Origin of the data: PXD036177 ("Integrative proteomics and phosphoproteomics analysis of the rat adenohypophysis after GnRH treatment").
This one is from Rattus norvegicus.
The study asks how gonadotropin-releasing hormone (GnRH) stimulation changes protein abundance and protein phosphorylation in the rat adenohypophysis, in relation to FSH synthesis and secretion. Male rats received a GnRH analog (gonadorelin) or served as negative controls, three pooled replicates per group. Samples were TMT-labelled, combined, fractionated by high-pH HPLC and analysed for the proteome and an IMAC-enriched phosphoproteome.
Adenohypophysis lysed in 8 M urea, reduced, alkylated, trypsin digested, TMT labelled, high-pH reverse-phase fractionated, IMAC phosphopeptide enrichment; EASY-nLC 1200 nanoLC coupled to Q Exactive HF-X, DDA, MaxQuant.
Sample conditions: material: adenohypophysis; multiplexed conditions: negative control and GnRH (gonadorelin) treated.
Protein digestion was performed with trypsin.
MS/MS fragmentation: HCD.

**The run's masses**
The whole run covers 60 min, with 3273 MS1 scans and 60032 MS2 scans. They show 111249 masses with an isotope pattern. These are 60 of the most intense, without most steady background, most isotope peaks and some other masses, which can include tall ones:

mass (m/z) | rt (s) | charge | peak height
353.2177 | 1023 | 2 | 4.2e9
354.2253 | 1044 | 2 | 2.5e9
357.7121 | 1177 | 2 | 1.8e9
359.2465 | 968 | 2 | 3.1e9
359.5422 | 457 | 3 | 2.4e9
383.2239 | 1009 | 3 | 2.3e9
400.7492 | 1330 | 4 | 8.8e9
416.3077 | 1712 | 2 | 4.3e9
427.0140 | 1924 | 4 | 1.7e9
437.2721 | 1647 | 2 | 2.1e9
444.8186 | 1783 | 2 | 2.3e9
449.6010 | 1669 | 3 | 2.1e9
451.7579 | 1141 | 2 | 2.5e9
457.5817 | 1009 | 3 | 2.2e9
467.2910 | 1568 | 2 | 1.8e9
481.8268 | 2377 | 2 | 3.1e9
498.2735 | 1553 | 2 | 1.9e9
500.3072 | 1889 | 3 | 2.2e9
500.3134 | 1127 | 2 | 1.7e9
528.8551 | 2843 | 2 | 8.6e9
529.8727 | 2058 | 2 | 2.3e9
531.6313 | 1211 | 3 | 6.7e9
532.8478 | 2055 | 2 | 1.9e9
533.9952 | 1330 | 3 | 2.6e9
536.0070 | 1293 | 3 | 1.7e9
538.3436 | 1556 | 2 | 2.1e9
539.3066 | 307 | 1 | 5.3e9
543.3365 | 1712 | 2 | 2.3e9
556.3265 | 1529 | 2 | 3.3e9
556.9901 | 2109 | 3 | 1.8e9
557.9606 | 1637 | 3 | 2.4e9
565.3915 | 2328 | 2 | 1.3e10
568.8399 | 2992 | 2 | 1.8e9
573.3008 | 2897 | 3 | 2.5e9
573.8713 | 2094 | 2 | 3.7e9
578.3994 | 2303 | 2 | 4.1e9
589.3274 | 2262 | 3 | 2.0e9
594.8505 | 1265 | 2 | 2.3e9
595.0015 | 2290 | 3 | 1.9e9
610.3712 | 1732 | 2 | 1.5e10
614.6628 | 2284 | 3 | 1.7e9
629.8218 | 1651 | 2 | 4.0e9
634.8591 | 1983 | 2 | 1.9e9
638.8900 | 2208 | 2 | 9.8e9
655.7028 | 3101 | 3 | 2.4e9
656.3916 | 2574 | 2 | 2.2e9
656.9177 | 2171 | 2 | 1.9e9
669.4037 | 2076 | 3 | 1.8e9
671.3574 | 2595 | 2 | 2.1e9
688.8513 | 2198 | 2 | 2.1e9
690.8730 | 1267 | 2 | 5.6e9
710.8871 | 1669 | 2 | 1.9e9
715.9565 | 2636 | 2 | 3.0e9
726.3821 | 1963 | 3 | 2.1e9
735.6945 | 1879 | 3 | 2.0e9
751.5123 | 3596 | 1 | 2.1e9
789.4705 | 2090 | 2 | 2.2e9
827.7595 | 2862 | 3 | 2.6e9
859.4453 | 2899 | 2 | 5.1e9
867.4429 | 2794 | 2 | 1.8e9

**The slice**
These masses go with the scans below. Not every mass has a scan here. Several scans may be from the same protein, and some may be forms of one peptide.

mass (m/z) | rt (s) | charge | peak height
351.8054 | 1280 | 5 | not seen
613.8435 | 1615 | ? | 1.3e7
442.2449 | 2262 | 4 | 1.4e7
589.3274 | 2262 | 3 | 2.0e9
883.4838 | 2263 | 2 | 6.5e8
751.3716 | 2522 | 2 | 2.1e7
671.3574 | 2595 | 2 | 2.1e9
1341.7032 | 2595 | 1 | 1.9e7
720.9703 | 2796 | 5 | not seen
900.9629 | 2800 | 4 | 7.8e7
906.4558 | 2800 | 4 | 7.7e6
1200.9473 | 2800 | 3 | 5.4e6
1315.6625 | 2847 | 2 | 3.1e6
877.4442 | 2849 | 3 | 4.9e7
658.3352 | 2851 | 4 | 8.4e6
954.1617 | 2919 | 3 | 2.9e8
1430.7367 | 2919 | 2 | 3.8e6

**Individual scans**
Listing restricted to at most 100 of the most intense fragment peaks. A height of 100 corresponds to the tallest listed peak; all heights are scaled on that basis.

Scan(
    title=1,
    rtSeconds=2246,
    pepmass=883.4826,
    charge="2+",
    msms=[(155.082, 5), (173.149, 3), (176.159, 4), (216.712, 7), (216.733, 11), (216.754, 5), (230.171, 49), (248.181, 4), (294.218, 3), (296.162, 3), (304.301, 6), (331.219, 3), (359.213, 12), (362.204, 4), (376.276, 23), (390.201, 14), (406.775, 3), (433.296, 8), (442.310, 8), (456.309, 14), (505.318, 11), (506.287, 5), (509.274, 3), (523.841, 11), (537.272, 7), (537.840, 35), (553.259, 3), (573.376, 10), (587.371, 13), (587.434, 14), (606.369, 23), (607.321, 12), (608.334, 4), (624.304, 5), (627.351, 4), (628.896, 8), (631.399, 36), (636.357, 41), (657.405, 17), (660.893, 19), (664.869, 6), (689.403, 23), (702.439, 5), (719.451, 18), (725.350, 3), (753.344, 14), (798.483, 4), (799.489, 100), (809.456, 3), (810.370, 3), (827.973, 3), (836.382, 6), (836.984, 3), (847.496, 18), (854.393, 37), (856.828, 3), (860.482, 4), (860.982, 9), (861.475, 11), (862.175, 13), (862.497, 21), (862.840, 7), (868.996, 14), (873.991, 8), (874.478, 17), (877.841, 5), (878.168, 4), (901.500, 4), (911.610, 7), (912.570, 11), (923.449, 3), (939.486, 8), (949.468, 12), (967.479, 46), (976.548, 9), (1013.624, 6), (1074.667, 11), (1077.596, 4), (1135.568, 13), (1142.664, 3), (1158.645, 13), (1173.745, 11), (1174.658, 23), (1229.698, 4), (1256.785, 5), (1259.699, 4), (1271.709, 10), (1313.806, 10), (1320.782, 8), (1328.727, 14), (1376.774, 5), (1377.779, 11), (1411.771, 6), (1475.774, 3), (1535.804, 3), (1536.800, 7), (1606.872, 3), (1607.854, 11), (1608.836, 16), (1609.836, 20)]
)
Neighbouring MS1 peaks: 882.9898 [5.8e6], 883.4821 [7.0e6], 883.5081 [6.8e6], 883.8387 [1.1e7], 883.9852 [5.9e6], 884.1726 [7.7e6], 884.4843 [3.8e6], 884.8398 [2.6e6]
Plausible peptides: {"[TMT6plex]-C[Carbamidomethyl]FSETIPAPTGK[TMT6plex]": "99%"}
Protein: Somatotropin (Gh1, P01244)
Marked peaks:
230.17,whole tag
362.20,a1
376.28,y1
390.20,b1
433.30,y2
509.27,a2
537.27,b2
624.30,b3
631.40,y4
702.44,y5
725.35,a4
753.34,b4
799.49,y6
836.38,b5-H2O
854.39,b5
874.48,precursor-H2O^2
912.57,y7
939.49,a6
949.47,b6-H2O
967.48,b6
1013.62,y8
1135.57,b8
1142.66,y9
1229.70,y10
1376.77,y11

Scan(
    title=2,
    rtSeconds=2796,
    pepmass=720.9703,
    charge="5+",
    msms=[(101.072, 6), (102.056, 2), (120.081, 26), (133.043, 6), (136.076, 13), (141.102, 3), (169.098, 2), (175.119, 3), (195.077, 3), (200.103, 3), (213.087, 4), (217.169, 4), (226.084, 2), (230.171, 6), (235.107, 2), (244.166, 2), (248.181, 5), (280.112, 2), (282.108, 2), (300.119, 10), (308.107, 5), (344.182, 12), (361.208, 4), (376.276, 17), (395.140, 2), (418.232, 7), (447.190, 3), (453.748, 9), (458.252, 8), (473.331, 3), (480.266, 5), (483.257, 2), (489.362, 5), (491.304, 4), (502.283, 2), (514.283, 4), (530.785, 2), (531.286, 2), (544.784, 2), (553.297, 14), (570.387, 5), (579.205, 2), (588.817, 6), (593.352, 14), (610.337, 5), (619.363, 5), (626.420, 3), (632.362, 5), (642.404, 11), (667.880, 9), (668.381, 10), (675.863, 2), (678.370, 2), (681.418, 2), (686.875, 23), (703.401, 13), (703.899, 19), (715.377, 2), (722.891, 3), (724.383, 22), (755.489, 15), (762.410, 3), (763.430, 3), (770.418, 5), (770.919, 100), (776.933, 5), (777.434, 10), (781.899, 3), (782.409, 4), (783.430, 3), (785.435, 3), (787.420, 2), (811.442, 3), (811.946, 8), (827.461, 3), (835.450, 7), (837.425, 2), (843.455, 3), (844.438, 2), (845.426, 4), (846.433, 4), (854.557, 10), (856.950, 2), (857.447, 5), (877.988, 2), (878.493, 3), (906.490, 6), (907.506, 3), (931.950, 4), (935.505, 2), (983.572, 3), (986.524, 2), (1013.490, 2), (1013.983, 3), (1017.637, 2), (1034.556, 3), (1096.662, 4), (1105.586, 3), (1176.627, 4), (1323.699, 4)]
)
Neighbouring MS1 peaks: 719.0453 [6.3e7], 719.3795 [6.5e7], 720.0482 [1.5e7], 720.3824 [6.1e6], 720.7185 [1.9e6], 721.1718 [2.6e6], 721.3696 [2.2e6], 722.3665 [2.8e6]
Plausible peptides: {"[TMT6plex]-YSIQNAQAAFC[Carbamidomethyl]FSETIPAPTGK[TMT6plex]EEAQQR": "99%"}
Protein: Somatotropin (Gh1, P01244)
Marked peaks:
101.07,immonium Q
102.06,immonium E
120.08,immonium F
133.04,immonium C(cam)
136.08,immonium Y
175.12,y1
230.17,whole tag
344.18,internal ETI
395.14,internal C[Carbamidomethyl]FS
458.25,y10^3
480.27,b2
514.28,y12^3
593.35,b3
686.88,y10^2
703.40,b4-H2O
762.41,y12-NH3^2
770.92,y12^2
827.46,y13^2
835.45,b5
877.99,y14^2
878.49,a6
906.49,b6
1034.56,b7
1105.59,b8
1176.63,b9
1323.70,b10
Further peaks fit a co-eluting peptide: [TMT6plex]-TPTLIVYGDQDPMGSSSFQHLK[TMT6plex] (4+), giving y1 376.28, y2 489.36, y3 626.42, b4 642.40, b5 755.49, b6 854.56

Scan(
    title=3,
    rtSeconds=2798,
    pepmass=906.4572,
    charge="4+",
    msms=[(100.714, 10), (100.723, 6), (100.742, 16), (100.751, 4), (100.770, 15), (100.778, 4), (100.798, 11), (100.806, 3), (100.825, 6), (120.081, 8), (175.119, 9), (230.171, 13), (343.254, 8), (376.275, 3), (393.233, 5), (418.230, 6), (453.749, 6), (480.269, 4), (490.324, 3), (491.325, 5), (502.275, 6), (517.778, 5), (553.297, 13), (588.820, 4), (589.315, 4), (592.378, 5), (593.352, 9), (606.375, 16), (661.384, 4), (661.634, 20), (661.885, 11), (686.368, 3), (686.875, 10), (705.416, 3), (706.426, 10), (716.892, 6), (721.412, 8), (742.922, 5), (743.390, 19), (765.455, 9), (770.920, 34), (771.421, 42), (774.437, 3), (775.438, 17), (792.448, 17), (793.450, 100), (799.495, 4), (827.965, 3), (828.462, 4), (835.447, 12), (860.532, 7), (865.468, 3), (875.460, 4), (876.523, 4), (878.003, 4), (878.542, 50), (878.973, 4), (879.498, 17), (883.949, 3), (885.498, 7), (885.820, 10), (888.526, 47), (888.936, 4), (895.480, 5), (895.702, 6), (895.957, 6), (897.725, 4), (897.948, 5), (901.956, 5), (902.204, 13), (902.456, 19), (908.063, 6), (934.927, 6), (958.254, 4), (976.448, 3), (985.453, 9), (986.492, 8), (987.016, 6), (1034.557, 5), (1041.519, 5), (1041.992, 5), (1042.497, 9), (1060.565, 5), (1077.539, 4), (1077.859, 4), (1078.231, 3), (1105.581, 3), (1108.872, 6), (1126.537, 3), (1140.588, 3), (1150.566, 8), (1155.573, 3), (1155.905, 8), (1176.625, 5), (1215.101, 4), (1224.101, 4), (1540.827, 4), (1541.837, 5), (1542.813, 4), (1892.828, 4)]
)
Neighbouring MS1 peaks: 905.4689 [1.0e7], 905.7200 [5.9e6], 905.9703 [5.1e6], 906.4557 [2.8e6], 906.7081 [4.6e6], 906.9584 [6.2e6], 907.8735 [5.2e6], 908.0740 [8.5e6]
Plausible peptides: {"[TMT6plex]-YSIQNAQAAFC[Carbamidomethyl]FSETIPAPTGK[TMT6plex]EEAQQR plus a sodium ion in place of a proton (+21.982 Da), site not determined": "40%"}
Protein: Somatotropin (Gh1, P01244), if the peptide is right
Marked peaks:
120.08,immonium F
175.12,y1
230.17,whole tag
393.23,b1
480.27,b2
502.28,y4
593.35,b3
686.88,y10^2
721.41,b4
770.92,y12^2
771.42,y12^2 isotope
835.45,b5
901.96,precursor-H2O^4
902.20,precursor-NH3^4
902.46,precursor-NH3^4 isotope
1034.56,b7
1077.54,y27^3
1105.58,b8
1150.57,y18^2
1176.63,b9
1215.10,y19-H2O^2
1224.10,y19^2
1540.83,y12
1541.84,y12 isotope

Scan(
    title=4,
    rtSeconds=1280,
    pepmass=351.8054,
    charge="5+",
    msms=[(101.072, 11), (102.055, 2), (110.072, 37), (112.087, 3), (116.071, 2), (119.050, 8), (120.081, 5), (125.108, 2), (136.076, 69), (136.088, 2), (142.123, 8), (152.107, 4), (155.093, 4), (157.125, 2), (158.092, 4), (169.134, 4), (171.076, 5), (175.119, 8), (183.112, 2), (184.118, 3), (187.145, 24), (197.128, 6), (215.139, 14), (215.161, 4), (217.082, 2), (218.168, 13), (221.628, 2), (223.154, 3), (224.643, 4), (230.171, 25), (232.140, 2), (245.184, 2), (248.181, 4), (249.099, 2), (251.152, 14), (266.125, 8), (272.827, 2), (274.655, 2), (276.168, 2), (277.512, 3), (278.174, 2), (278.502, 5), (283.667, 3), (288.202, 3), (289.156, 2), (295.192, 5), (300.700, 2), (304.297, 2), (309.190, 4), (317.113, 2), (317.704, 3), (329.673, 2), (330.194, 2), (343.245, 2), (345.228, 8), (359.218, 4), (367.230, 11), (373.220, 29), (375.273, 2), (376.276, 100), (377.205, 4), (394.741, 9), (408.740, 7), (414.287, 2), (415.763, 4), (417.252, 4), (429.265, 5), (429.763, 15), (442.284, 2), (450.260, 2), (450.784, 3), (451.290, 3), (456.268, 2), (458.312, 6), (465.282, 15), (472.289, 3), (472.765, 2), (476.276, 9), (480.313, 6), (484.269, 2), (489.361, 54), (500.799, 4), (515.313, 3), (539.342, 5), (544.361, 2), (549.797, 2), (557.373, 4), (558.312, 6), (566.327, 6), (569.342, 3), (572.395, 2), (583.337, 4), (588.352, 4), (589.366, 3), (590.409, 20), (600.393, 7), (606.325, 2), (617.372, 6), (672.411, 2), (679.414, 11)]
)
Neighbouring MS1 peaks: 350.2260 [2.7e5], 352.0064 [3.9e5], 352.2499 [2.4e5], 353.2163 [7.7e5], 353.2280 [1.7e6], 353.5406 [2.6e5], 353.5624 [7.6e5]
Plausible peptides: {"[TMT6plex]-HLHQLAADTYK[TMT6plex]": "99%"}
Protein: Somatotropin (Gh1, P01244)
Marked peaks:
101.07,immonium Q
110.07,immonium H
136.08,immonium Y
184.12,b1^2
217.08,internal DT
223.15,internal LH-CO
230.17,whole tag
251.15,internal LH
266.13,internal HQ
309.19,b3^2
367.23,b1
373.22,b4^2
376.28,y1
429.76,b5^2
465.28,b6^2
480.31,b2
500.80,b7^2
539.34,y2
549.80,b8-NH3^2
558.31,b8^2
617.37,b3

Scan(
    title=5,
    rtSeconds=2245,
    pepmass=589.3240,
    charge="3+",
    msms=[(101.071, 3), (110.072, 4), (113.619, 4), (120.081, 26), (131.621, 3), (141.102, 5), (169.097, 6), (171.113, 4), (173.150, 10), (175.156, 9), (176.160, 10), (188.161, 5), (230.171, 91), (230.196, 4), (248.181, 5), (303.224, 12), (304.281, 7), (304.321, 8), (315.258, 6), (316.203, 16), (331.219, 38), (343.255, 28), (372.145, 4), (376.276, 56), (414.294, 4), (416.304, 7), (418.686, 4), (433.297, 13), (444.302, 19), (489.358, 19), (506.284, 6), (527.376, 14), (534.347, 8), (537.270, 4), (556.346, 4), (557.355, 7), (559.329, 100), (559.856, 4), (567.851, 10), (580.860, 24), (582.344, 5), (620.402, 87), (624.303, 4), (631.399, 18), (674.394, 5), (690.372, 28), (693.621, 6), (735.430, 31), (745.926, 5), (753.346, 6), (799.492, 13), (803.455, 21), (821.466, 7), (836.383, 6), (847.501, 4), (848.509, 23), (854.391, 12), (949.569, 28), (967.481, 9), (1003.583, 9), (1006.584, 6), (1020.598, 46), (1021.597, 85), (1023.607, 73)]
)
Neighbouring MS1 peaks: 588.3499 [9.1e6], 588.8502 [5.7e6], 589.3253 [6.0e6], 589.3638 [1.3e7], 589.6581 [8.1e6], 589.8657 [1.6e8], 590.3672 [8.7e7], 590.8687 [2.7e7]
The same neutral mass as scan 1, in a different charge state and at about the same time. The peaks in common include scan 1's b3, b4, b5, b6, y1, y2, y4 and y6.
Plausible peptides: {"[TMT6plex]-C[Carbamidomethyl]FSETIPAPTGK[TMT6plex]": "99%"}
Protein: Somatotropin (Gh1, P01244)
Marked peaks:
120.08,immonium F
230.17,whole tag
316.20,y4^2
376.28,y1
433.30,y2
534.35,y3
537.27,b2
624.30,b3
631.40,y4
753.35,b4
799.49,y6
836.38,b5-H2O
854.39,b5
967.48,b6

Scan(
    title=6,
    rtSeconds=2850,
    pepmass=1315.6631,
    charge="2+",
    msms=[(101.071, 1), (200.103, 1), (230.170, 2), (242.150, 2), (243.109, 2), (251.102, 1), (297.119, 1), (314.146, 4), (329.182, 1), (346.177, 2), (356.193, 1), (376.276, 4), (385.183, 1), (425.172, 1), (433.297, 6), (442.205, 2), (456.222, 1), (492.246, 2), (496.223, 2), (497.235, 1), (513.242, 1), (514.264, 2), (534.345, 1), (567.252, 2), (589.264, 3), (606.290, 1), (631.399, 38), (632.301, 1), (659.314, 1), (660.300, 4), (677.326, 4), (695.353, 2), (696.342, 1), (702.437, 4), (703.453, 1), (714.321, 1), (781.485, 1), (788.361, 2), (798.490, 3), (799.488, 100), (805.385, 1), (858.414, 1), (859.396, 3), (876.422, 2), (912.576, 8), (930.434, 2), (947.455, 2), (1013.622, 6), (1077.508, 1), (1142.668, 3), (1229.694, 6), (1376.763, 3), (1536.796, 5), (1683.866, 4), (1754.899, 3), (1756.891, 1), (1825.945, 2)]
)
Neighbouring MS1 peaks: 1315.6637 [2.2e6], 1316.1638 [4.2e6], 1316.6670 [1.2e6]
Against scan 1, this peptide measures about 864.36 Da heavier. Recurring here: that scan's y4, y5, y6, y7, y8, y9, y10 and y11.
Plausible peptides: {"YSIQNAQAAFC[Carbamidomethyl]FSETIPAPTGK[TMT6plex]": "99%"}
Protein: Somatotropin (Gh1, P01244)
Marked peaks:
101.07,immonium Q
200.10,internal AQ
230.17,whole tag
242.15,internal IQ
243.11,internal QN
251.10,b2
314.15,internal QNA
329.18,internal SIQ
346.18,b3-H2O
356.19,internal IQN
376.28,y1
385.18,internal NAQA
433.30,y2
442.21,internal QNAQ
492.25,b4
534.35,y3
589.26,b5-NH3
606.29,b5
631.40,y4
659.31,b6-H2O
660.30,b6-NH3
677.33,b6
702.44,y5
781.49,y6-H2O
788.36,b7-NH3
799.49,y6
805.39,b7
858.41,b8-H2O
859.40,b8-NH3
876.42,b8
912.58,y7
930.43,b9-NH3
947.46,b9
1013.62,y8
1077.51,b10-NH3
1142.67,y9
1229.69,y10
1376.76,y11
1536.80,y12
1683.87,y13
1754.90,y14
1825.95,y15

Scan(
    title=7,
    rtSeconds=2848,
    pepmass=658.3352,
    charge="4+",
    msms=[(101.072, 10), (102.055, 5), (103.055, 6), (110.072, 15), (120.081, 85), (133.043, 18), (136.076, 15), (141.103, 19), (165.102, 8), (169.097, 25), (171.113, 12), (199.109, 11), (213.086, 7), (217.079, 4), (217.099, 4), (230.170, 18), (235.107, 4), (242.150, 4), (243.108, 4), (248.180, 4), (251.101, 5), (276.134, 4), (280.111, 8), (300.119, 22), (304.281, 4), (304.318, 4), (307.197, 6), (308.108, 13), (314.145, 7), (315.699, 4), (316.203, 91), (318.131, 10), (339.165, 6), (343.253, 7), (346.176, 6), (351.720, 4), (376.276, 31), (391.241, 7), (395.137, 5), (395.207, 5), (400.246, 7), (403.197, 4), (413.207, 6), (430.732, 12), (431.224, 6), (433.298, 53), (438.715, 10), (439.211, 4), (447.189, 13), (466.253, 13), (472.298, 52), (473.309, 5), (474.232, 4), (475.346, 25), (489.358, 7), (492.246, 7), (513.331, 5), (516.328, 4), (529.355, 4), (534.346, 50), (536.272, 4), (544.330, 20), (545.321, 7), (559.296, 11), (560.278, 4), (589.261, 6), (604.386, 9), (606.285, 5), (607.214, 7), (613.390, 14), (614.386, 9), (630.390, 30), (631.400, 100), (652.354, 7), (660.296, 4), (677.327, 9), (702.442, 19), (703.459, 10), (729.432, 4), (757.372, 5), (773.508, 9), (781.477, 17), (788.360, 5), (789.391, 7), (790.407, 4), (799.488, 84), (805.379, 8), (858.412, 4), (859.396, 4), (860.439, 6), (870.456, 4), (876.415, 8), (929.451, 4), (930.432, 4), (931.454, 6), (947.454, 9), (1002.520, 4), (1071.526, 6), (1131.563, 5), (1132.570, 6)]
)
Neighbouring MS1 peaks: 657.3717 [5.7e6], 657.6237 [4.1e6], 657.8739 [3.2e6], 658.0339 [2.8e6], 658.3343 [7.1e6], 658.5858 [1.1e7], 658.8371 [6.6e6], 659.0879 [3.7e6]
Same neutral mass as scan 6, in a different charge state and at about the same time. The peaks in common include scan 6's b8, b9, y1, y2, y3, y4, y5 and y6.
Plausible peptides: {"YSIQNAQAAFC[Carbamidomethyl]FSETIPAPTGK[TMT6plex]": "99%"}
Protein: Somatotropin (Gh1, P01244)
Marked peaks:
101.07,immonium Q
102.06,immonium E
120.08,immonium F
133.04,immonium C(cam)
136.08,immonium Y
141.10,internal PA-CO
169.10,internal PA
171.11,internal PT-CO
199.11,internal PT
217.10,internal FS-H2O
230.17,whole tag
235.11,internal FS
242.15,internal IQ
243.11,internal QN
251.10,b2
280.11,internal FC[Carbamidomethyl]-CO
300.12,internal SET-H2O
307.20,y4-H2O^2
308.11,internal FC[Carbamidomethyl]
314.15,internal QNA
316.20,y4^2
318.13,internal SET
346.18,b3-H2O
351.72,y5^2
376.28,y1
391.24,y6-H2O^2
395.14,internal C[Carbamidomethyl]FS
400.25,y6^2
433.30,y2
474.23,b4-H2O
492.25,b4
516.33,y3-H2O
534.35,y3
589.26,b5-NH3
606.29,b5
613.39,y4-H2O
631.40,y4
660.30,b6-NH3
677.33,b6
702.44,y5
781.48,y6-H2O
788.36,b7-NH3
799.49,y6
805.38,b7
858.41,b8-H2O
859.40,b8-NH3
876.42,b8
929.45,b9-H2O
930.43,b9-NH3
947.45,b9

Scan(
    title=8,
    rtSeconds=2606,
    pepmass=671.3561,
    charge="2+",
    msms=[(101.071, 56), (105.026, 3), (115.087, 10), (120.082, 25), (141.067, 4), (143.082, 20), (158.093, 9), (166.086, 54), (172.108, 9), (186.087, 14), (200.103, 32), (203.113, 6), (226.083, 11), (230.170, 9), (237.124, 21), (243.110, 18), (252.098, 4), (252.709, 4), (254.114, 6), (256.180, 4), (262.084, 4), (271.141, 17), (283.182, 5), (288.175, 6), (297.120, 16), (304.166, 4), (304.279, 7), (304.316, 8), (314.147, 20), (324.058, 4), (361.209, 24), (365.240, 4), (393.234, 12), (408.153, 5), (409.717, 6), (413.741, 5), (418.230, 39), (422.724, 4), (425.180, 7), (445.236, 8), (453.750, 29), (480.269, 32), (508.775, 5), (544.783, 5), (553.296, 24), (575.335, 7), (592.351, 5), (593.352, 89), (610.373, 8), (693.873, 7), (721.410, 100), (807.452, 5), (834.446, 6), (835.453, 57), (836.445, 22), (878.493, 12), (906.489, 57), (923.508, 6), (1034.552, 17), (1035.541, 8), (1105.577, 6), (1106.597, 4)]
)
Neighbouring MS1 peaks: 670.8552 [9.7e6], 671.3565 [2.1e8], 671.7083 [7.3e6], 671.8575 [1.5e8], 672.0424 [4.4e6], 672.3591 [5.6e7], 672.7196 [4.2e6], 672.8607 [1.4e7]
Compared with scan 2, this peptide measures about 2259.12 Da lighter. Shared peaks include that scan's b2, b3, b5, b6, b7 and b8.
Plausible peptides: {"[TMT6plex]-YSIQNAQAAF": "99%"}
Protein: Somatotropin (Gh1, P01244)
Marked peaks:
101.07,immonium Q
115.09,internal AA-CO
120.08,immonium F
143.08,internal AA
158.09,internal NA-CO
166.09,y1
172.11,internal AQ-CO
186.09,internal NA
200.10,internal AQ
230.17,whole tag
237.12,y2
243.11,internal QN
271.14,internal AQA
314.15,internal QNA
365.24,a1
393.23,b1
480.27,b2
575.34,b3-H2O
593.35,b3
721.41,b4
835.45,b5
878.49,a6
906.49,b6
1034.55,b7
1105.58,b8

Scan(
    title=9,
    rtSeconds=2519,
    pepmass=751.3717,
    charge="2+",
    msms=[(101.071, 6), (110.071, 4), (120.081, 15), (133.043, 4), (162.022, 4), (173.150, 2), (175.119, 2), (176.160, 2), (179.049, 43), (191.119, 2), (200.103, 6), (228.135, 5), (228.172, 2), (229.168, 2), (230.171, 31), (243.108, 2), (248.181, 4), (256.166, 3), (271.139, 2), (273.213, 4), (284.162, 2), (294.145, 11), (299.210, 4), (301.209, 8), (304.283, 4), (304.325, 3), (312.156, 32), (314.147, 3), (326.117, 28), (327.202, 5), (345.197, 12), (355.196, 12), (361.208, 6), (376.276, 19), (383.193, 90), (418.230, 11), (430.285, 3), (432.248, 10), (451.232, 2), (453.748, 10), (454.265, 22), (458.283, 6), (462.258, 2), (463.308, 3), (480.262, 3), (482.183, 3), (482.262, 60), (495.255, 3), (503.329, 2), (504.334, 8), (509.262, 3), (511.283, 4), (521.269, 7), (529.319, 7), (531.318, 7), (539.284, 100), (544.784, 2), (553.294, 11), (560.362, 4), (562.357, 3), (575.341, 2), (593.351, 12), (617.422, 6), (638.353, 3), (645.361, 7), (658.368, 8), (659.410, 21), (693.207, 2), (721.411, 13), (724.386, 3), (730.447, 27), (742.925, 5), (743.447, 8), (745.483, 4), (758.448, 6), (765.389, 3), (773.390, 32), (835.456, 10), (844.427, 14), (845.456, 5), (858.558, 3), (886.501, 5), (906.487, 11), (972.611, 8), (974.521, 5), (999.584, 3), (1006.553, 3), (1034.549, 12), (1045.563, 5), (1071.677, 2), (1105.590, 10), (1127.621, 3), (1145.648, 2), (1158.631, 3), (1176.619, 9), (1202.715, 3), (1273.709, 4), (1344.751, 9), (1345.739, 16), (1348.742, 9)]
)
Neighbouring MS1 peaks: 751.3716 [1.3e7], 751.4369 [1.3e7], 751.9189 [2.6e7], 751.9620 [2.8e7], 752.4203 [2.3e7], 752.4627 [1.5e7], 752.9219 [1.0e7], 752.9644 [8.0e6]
Relative to scan 8, this peptide measures about 160.03 Da heavier. The peaks in common include that scan's b2, b3, b4, b5, b6, b7 and b8. Shifted by that mass: that scan's y1 to 326.12 (y2 here).
Plausible peptides: {"[TMT6plex]-YSIQNAQAAFC[Carbamidomethyl]": "99%"}
Protein: Somatotropin (Gh1, P01244)
Marked peaks:
101.07,immonium Q
120.08,immonium F
133.04,immonium C(cam)
179.05,y1
230.17,whole tag
326.12,y2
462.26,b2-H2O
480.26,b2
575.34,b3-H2O
593.35,b3
721.41,b4
835.46,b5
906.49,b6
1006.55,a7
1034.55,b7
1105.59,b8
1158.63,b9-H2O
1176.62,b9

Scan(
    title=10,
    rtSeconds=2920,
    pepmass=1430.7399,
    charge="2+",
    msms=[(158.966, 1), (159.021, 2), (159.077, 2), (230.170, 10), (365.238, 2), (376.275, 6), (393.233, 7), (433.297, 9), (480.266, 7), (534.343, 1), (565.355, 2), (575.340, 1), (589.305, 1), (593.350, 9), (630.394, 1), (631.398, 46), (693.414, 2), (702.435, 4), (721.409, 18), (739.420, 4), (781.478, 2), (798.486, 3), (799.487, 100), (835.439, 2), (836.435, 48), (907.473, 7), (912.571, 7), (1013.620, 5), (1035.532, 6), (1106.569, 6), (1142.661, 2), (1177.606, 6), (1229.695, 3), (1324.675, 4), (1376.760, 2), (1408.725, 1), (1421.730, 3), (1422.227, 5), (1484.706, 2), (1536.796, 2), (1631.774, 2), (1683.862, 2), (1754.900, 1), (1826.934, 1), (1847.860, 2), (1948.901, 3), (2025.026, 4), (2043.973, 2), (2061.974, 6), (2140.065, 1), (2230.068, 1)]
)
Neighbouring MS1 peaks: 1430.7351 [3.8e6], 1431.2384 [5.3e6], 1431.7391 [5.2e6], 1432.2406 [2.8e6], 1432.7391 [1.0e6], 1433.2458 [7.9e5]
Compared with scan 7, the neutral mass is about 230.15 Da heavier. Shared peaks include that scan's y1, y2, y3, y4, y5 and y6. Moved by the same mass: scan 7's b5 to 836.44, b6 to 907.47, b7 to 1035.53, b8 to 1106.57, b9 to 1177.61.
Plausible peptides: {"[TMT6plex]-YSIQN[Deamidated]AQAAFC[Carbamidomethyl]FSETIPAPTGK[TMT6plex]": "99%"}
Protein: Somatotropin (Gh1, P01244)
Marked peaks:
159.08,internal TG
230.17,whole tag
365.24,a1
376.28,y1
393.23,b1
433.30,y2
480.27,b2
534.34,y3
565.36,a3
575.34,b3-H2O
593.35,b3
631.40,y4
693.41,a4
702.44,y5
721.41,b4
781.48,y6-H2O
799.49,y6
836.44,b5
907.47,b6
912.57,y7
1013.62,y8
1035.53,b7
1106.57,b8
1142.66,y9
1177.61,b9
1229.70,y10
1324.68,b10
1376.76,y11
1421.73,precursor-H2O^2
1422.23,precursor-NH3^2
1484.71,b11
1536.80,y12
1631.77,b12
1683.86,y13
1754.90,y14
1847.86,b14
1948.90,b15
2025.03,y17
2043.97,b16-H2O
2061.97,b16
2140.07,y18
2230.07,b18

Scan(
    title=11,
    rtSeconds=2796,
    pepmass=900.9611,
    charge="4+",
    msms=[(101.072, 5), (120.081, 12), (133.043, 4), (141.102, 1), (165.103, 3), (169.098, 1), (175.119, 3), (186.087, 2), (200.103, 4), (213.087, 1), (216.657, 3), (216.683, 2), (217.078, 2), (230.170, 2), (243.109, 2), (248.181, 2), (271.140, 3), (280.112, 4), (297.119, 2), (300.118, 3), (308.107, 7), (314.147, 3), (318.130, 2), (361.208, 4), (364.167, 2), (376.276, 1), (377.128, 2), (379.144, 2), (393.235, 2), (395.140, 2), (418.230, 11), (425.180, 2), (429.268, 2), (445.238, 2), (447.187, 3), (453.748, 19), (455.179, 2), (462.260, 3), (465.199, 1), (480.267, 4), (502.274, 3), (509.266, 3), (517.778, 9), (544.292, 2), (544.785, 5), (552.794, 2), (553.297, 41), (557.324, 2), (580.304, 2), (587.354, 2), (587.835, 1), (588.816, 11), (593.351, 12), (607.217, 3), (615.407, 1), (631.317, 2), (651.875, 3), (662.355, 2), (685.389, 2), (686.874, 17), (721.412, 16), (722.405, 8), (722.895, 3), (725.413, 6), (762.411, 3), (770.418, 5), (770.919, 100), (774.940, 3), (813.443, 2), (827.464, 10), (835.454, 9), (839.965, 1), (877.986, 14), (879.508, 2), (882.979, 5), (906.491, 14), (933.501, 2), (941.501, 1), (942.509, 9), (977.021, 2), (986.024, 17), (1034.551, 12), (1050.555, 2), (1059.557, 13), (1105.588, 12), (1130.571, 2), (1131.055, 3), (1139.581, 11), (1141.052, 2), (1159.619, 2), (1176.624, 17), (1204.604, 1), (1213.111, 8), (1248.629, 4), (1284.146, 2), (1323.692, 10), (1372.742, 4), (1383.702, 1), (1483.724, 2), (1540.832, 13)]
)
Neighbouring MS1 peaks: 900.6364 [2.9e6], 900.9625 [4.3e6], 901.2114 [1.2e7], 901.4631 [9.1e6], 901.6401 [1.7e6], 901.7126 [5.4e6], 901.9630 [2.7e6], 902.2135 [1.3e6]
The same neutral mass as scan 2, in a different charge state and at about the same time. Recurring here: scan 2's b8, b9, b10, y1, y10^2, y12^2, y13^2 and y14^2.
Plausible peptides: {"[TMT6plex]-YSIQNAQAAFC[Carbamidomethyl]FSETIPAPTGK[TMT6plex]EEAQQR": "99%"}
Protein: Somatotropin (Gh1, P01244)
Marked peaks:
101.07,immonium Q
120.08,immonium F
133.04,immonium C(cam)
141.10,internal PA-CO
169.10,internal PA
175.12,y1
186.09,internal NA
200.10,internal AQ
230.17,whole tag
243.11,internal QN
271.14,internal AQA
280.11,internal FC[Carbamidomethyl]-CO
300.12,internal SET-H2O
308.11,internal FC[Carbamidomethyl]
314.15,internal QNA
318.13,internal SET
377.13,internal C[Carbamidomethyl]FS-H2O
379.14,internal AFC[Carbamidomethyl]
393.24,b1
395.14,internal C[Carbamidomethyl]FS
455.18,internal FC[Carbamidomethyl]F
462.26,b2-H2O
465.20,internal FSET
480.27,b2
502.27,y4
593.35,b3
631.32,y5
686.87,y10^2
721.41,b4
762.41,y12-NH3^2
770.92,y12^2
827.46,y13^2
835.45,b5
877.99,y14^2
906.49,b6
933.50,y15-H2O^2
942.51,y15^2
977.02,y16-H2O^2
986.02,y16^2
1034.55,b7
1050.56,y17-H2O^2
1059.56,y17^2
1105.59,b8
1130.57,y18-H2O^2
1131.06,y18-NH3^2
1139.58,y18^2
1176.62,b9
1204.60,y19-NH3^2
1213.11,y19^2
1248.63,y20^2
1284.15,y21^2
1323.69,b10
1372.74,y10
1383.70,y23^2
1483.72,b11
1540.83,y12

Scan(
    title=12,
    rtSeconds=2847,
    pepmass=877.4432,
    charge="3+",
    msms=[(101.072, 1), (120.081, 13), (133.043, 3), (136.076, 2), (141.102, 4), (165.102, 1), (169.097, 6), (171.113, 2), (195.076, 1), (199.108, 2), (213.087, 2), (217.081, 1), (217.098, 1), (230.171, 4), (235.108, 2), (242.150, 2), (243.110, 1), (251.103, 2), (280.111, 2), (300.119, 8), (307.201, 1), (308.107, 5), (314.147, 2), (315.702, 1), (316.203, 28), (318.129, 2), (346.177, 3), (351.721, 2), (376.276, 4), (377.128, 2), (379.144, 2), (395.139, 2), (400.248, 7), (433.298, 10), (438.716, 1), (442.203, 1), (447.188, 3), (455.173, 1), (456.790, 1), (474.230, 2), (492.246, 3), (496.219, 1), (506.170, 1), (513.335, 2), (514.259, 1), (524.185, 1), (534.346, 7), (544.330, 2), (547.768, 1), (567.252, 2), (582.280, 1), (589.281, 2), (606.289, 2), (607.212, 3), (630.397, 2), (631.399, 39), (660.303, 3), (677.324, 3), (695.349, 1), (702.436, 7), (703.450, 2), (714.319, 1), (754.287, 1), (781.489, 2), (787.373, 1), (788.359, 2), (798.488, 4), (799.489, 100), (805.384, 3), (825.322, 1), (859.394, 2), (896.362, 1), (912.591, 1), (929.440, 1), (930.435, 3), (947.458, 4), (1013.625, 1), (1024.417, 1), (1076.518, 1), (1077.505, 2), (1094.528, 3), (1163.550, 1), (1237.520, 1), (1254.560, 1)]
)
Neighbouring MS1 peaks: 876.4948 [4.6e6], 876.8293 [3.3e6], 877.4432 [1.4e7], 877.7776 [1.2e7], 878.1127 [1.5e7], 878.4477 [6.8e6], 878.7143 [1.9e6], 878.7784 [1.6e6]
Same neutral mass as scan 6, in a different charge state and at about the same time. Recurring here: that scan's b9, y1, y2, y3, y4, y5, y6 and y8.
Plausible peptides: {"YSIQNAQAAFC[Carbamidomethyl]FSETIPAPTGK[TMT6plex]": "99%"}
Protein: Somatotropin (Gh1, P01244)
Marked peaks:
101.07,immonium Q
120.08,immonium F
133.04,immonium C(cam)
136.08,immonium Y
141.10,internal PA-CO
169.10,internal PA
171.11,internal PT-CO
199.11,internal PT
217.08,internal SE
217.10,internal FS-H2O
230.17,whole tag
235.11,internal FS
242.15,internal IQ
243.11,internal QN
251.10,b2
280.11,internal FC[Carbamidomethyl]-CO
300.12,internal SET-H2O
307.20,y4-H2O^2
308.11,internal FC[Carbamidomethyl]
314.15,internal QNA
316.20,y4^2
318.13,internal SET
346.18,b3-H2O
351.72,y5^2
376.28,y1
377.13,internal C[Carbamidomethyl]FS-H2O
379.14,internal AFC[Carbamidomethyl]
395.14,internal C[Carbamidomethyl]FS
400.25,y6^2
433.30,y2
442.20,internal QNAQ
455.17,internal FC[Carbamidomethyl]F
456.79,y7^2
474.23,b4-H2O
492.25,b4
524.19,internal C[Carbamidomethyl]FSE
534.35,y3
606.29,b5
631.40,y4
660.30,b6-NH3
677.32,b6
702.44,y5
787.37,b7-H2O
788.36,b7-NH3
799.49,y6
805.38,b7
859.39,b8-NH3
929.44,b9-H2O
930.44,b9-NH3
947.46,b9
1013.63,y8
1076.52,b10-H2O
1077.51,b10-NH3
1094.53,b10
1254.56,b11

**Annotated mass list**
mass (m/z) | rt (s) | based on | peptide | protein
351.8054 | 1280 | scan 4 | [TMT6plex]-HLHQLAADTYK[TMT6plex] | Gh1
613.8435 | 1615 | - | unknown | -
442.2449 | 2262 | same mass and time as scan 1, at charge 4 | [TMT6plex]-C[Carbamidomethyl]FSETIPAPTGK[TMT6plex] | Gh1
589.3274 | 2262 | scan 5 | [TMT6plex]-C[Carbamidomethyl]FSETIPAPTGK[TMT6plex] | Gh1
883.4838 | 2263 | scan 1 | [TMT6plex]-C[Carbamidomethyl]FSETIPAPTGK[TMT6plex] | Gh1
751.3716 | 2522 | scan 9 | [TMT6plex]-YSIQNAQAAFC[Carbamidomethyl] | Gh1
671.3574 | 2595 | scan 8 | [TMT6plex]-YSIQNAQAAF | Gh1
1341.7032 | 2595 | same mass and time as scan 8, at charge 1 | [TMT6plex]-YSIQNAQAAF | Gh1
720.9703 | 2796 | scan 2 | [TMT6plex]-YSIQNAQAAFC[Carbamidomethyl]FSETIPAPTGK[TMT6plex]EEAQQR | Gh1
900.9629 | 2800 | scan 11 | [TMT6plex]-YSIQNAQAAFC[Carbamidomethyl]FSETIPAPTGK[TMT6plex]EEAQQR | Gh1
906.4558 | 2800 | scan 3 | [TMT6plex]-YSIQNAQAAFC[Carbamidomethyl]FSETIPAPTGK[TMT6plex]EEAQQR plus a sodium ion in place of a proton (+21.982 Da), site not determined (only a guess) | Gh1, if the peptide is right
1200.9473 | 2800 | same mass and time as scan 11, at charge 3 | [TMT6plex]-YSIQNAQAAFC[Carbamidomethyl]FSETIPAPTGK[TMT6plex]EEAQQR | Gh1
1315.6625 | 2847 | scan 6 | YSIQNAQAAFC[Carbamidomethyl]FSETIPAPTGK[TMT6plex] | Gh1
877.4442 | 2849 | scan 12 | YSIQNAQAAFC[Carbamidomethyl]FSETIPAPTGK[TMT6plex] | Gh1
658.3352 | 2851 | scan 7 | YSIQNAQAAFC[Carbamidomethyl]FSETIPAPTGK[TMT6plex] | Gh1
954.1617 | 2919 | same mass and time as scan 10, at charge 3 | [TMT6plex]-YSIQN[Deamidated]AQAAFC[Carbamidomethyl]FSETIPAPTGK[TMT6plex] | Gh1
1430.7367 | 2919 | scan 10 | [TMT6plex]-YSIQN[Deamidated]AQAAFC[Carbamidomethyl]FSETIPAPTGK[TMT6plex] | Gh1

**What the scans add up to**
- Scans 1, 2, 4, 5, 6, 7, 8, 9, 10, 11 and 12: 6 peptides of Somatotropin (Gh1, P01244). These scans cover residues 45-55 and 68-95 of its 216 residues. Scan 3 may belong here too.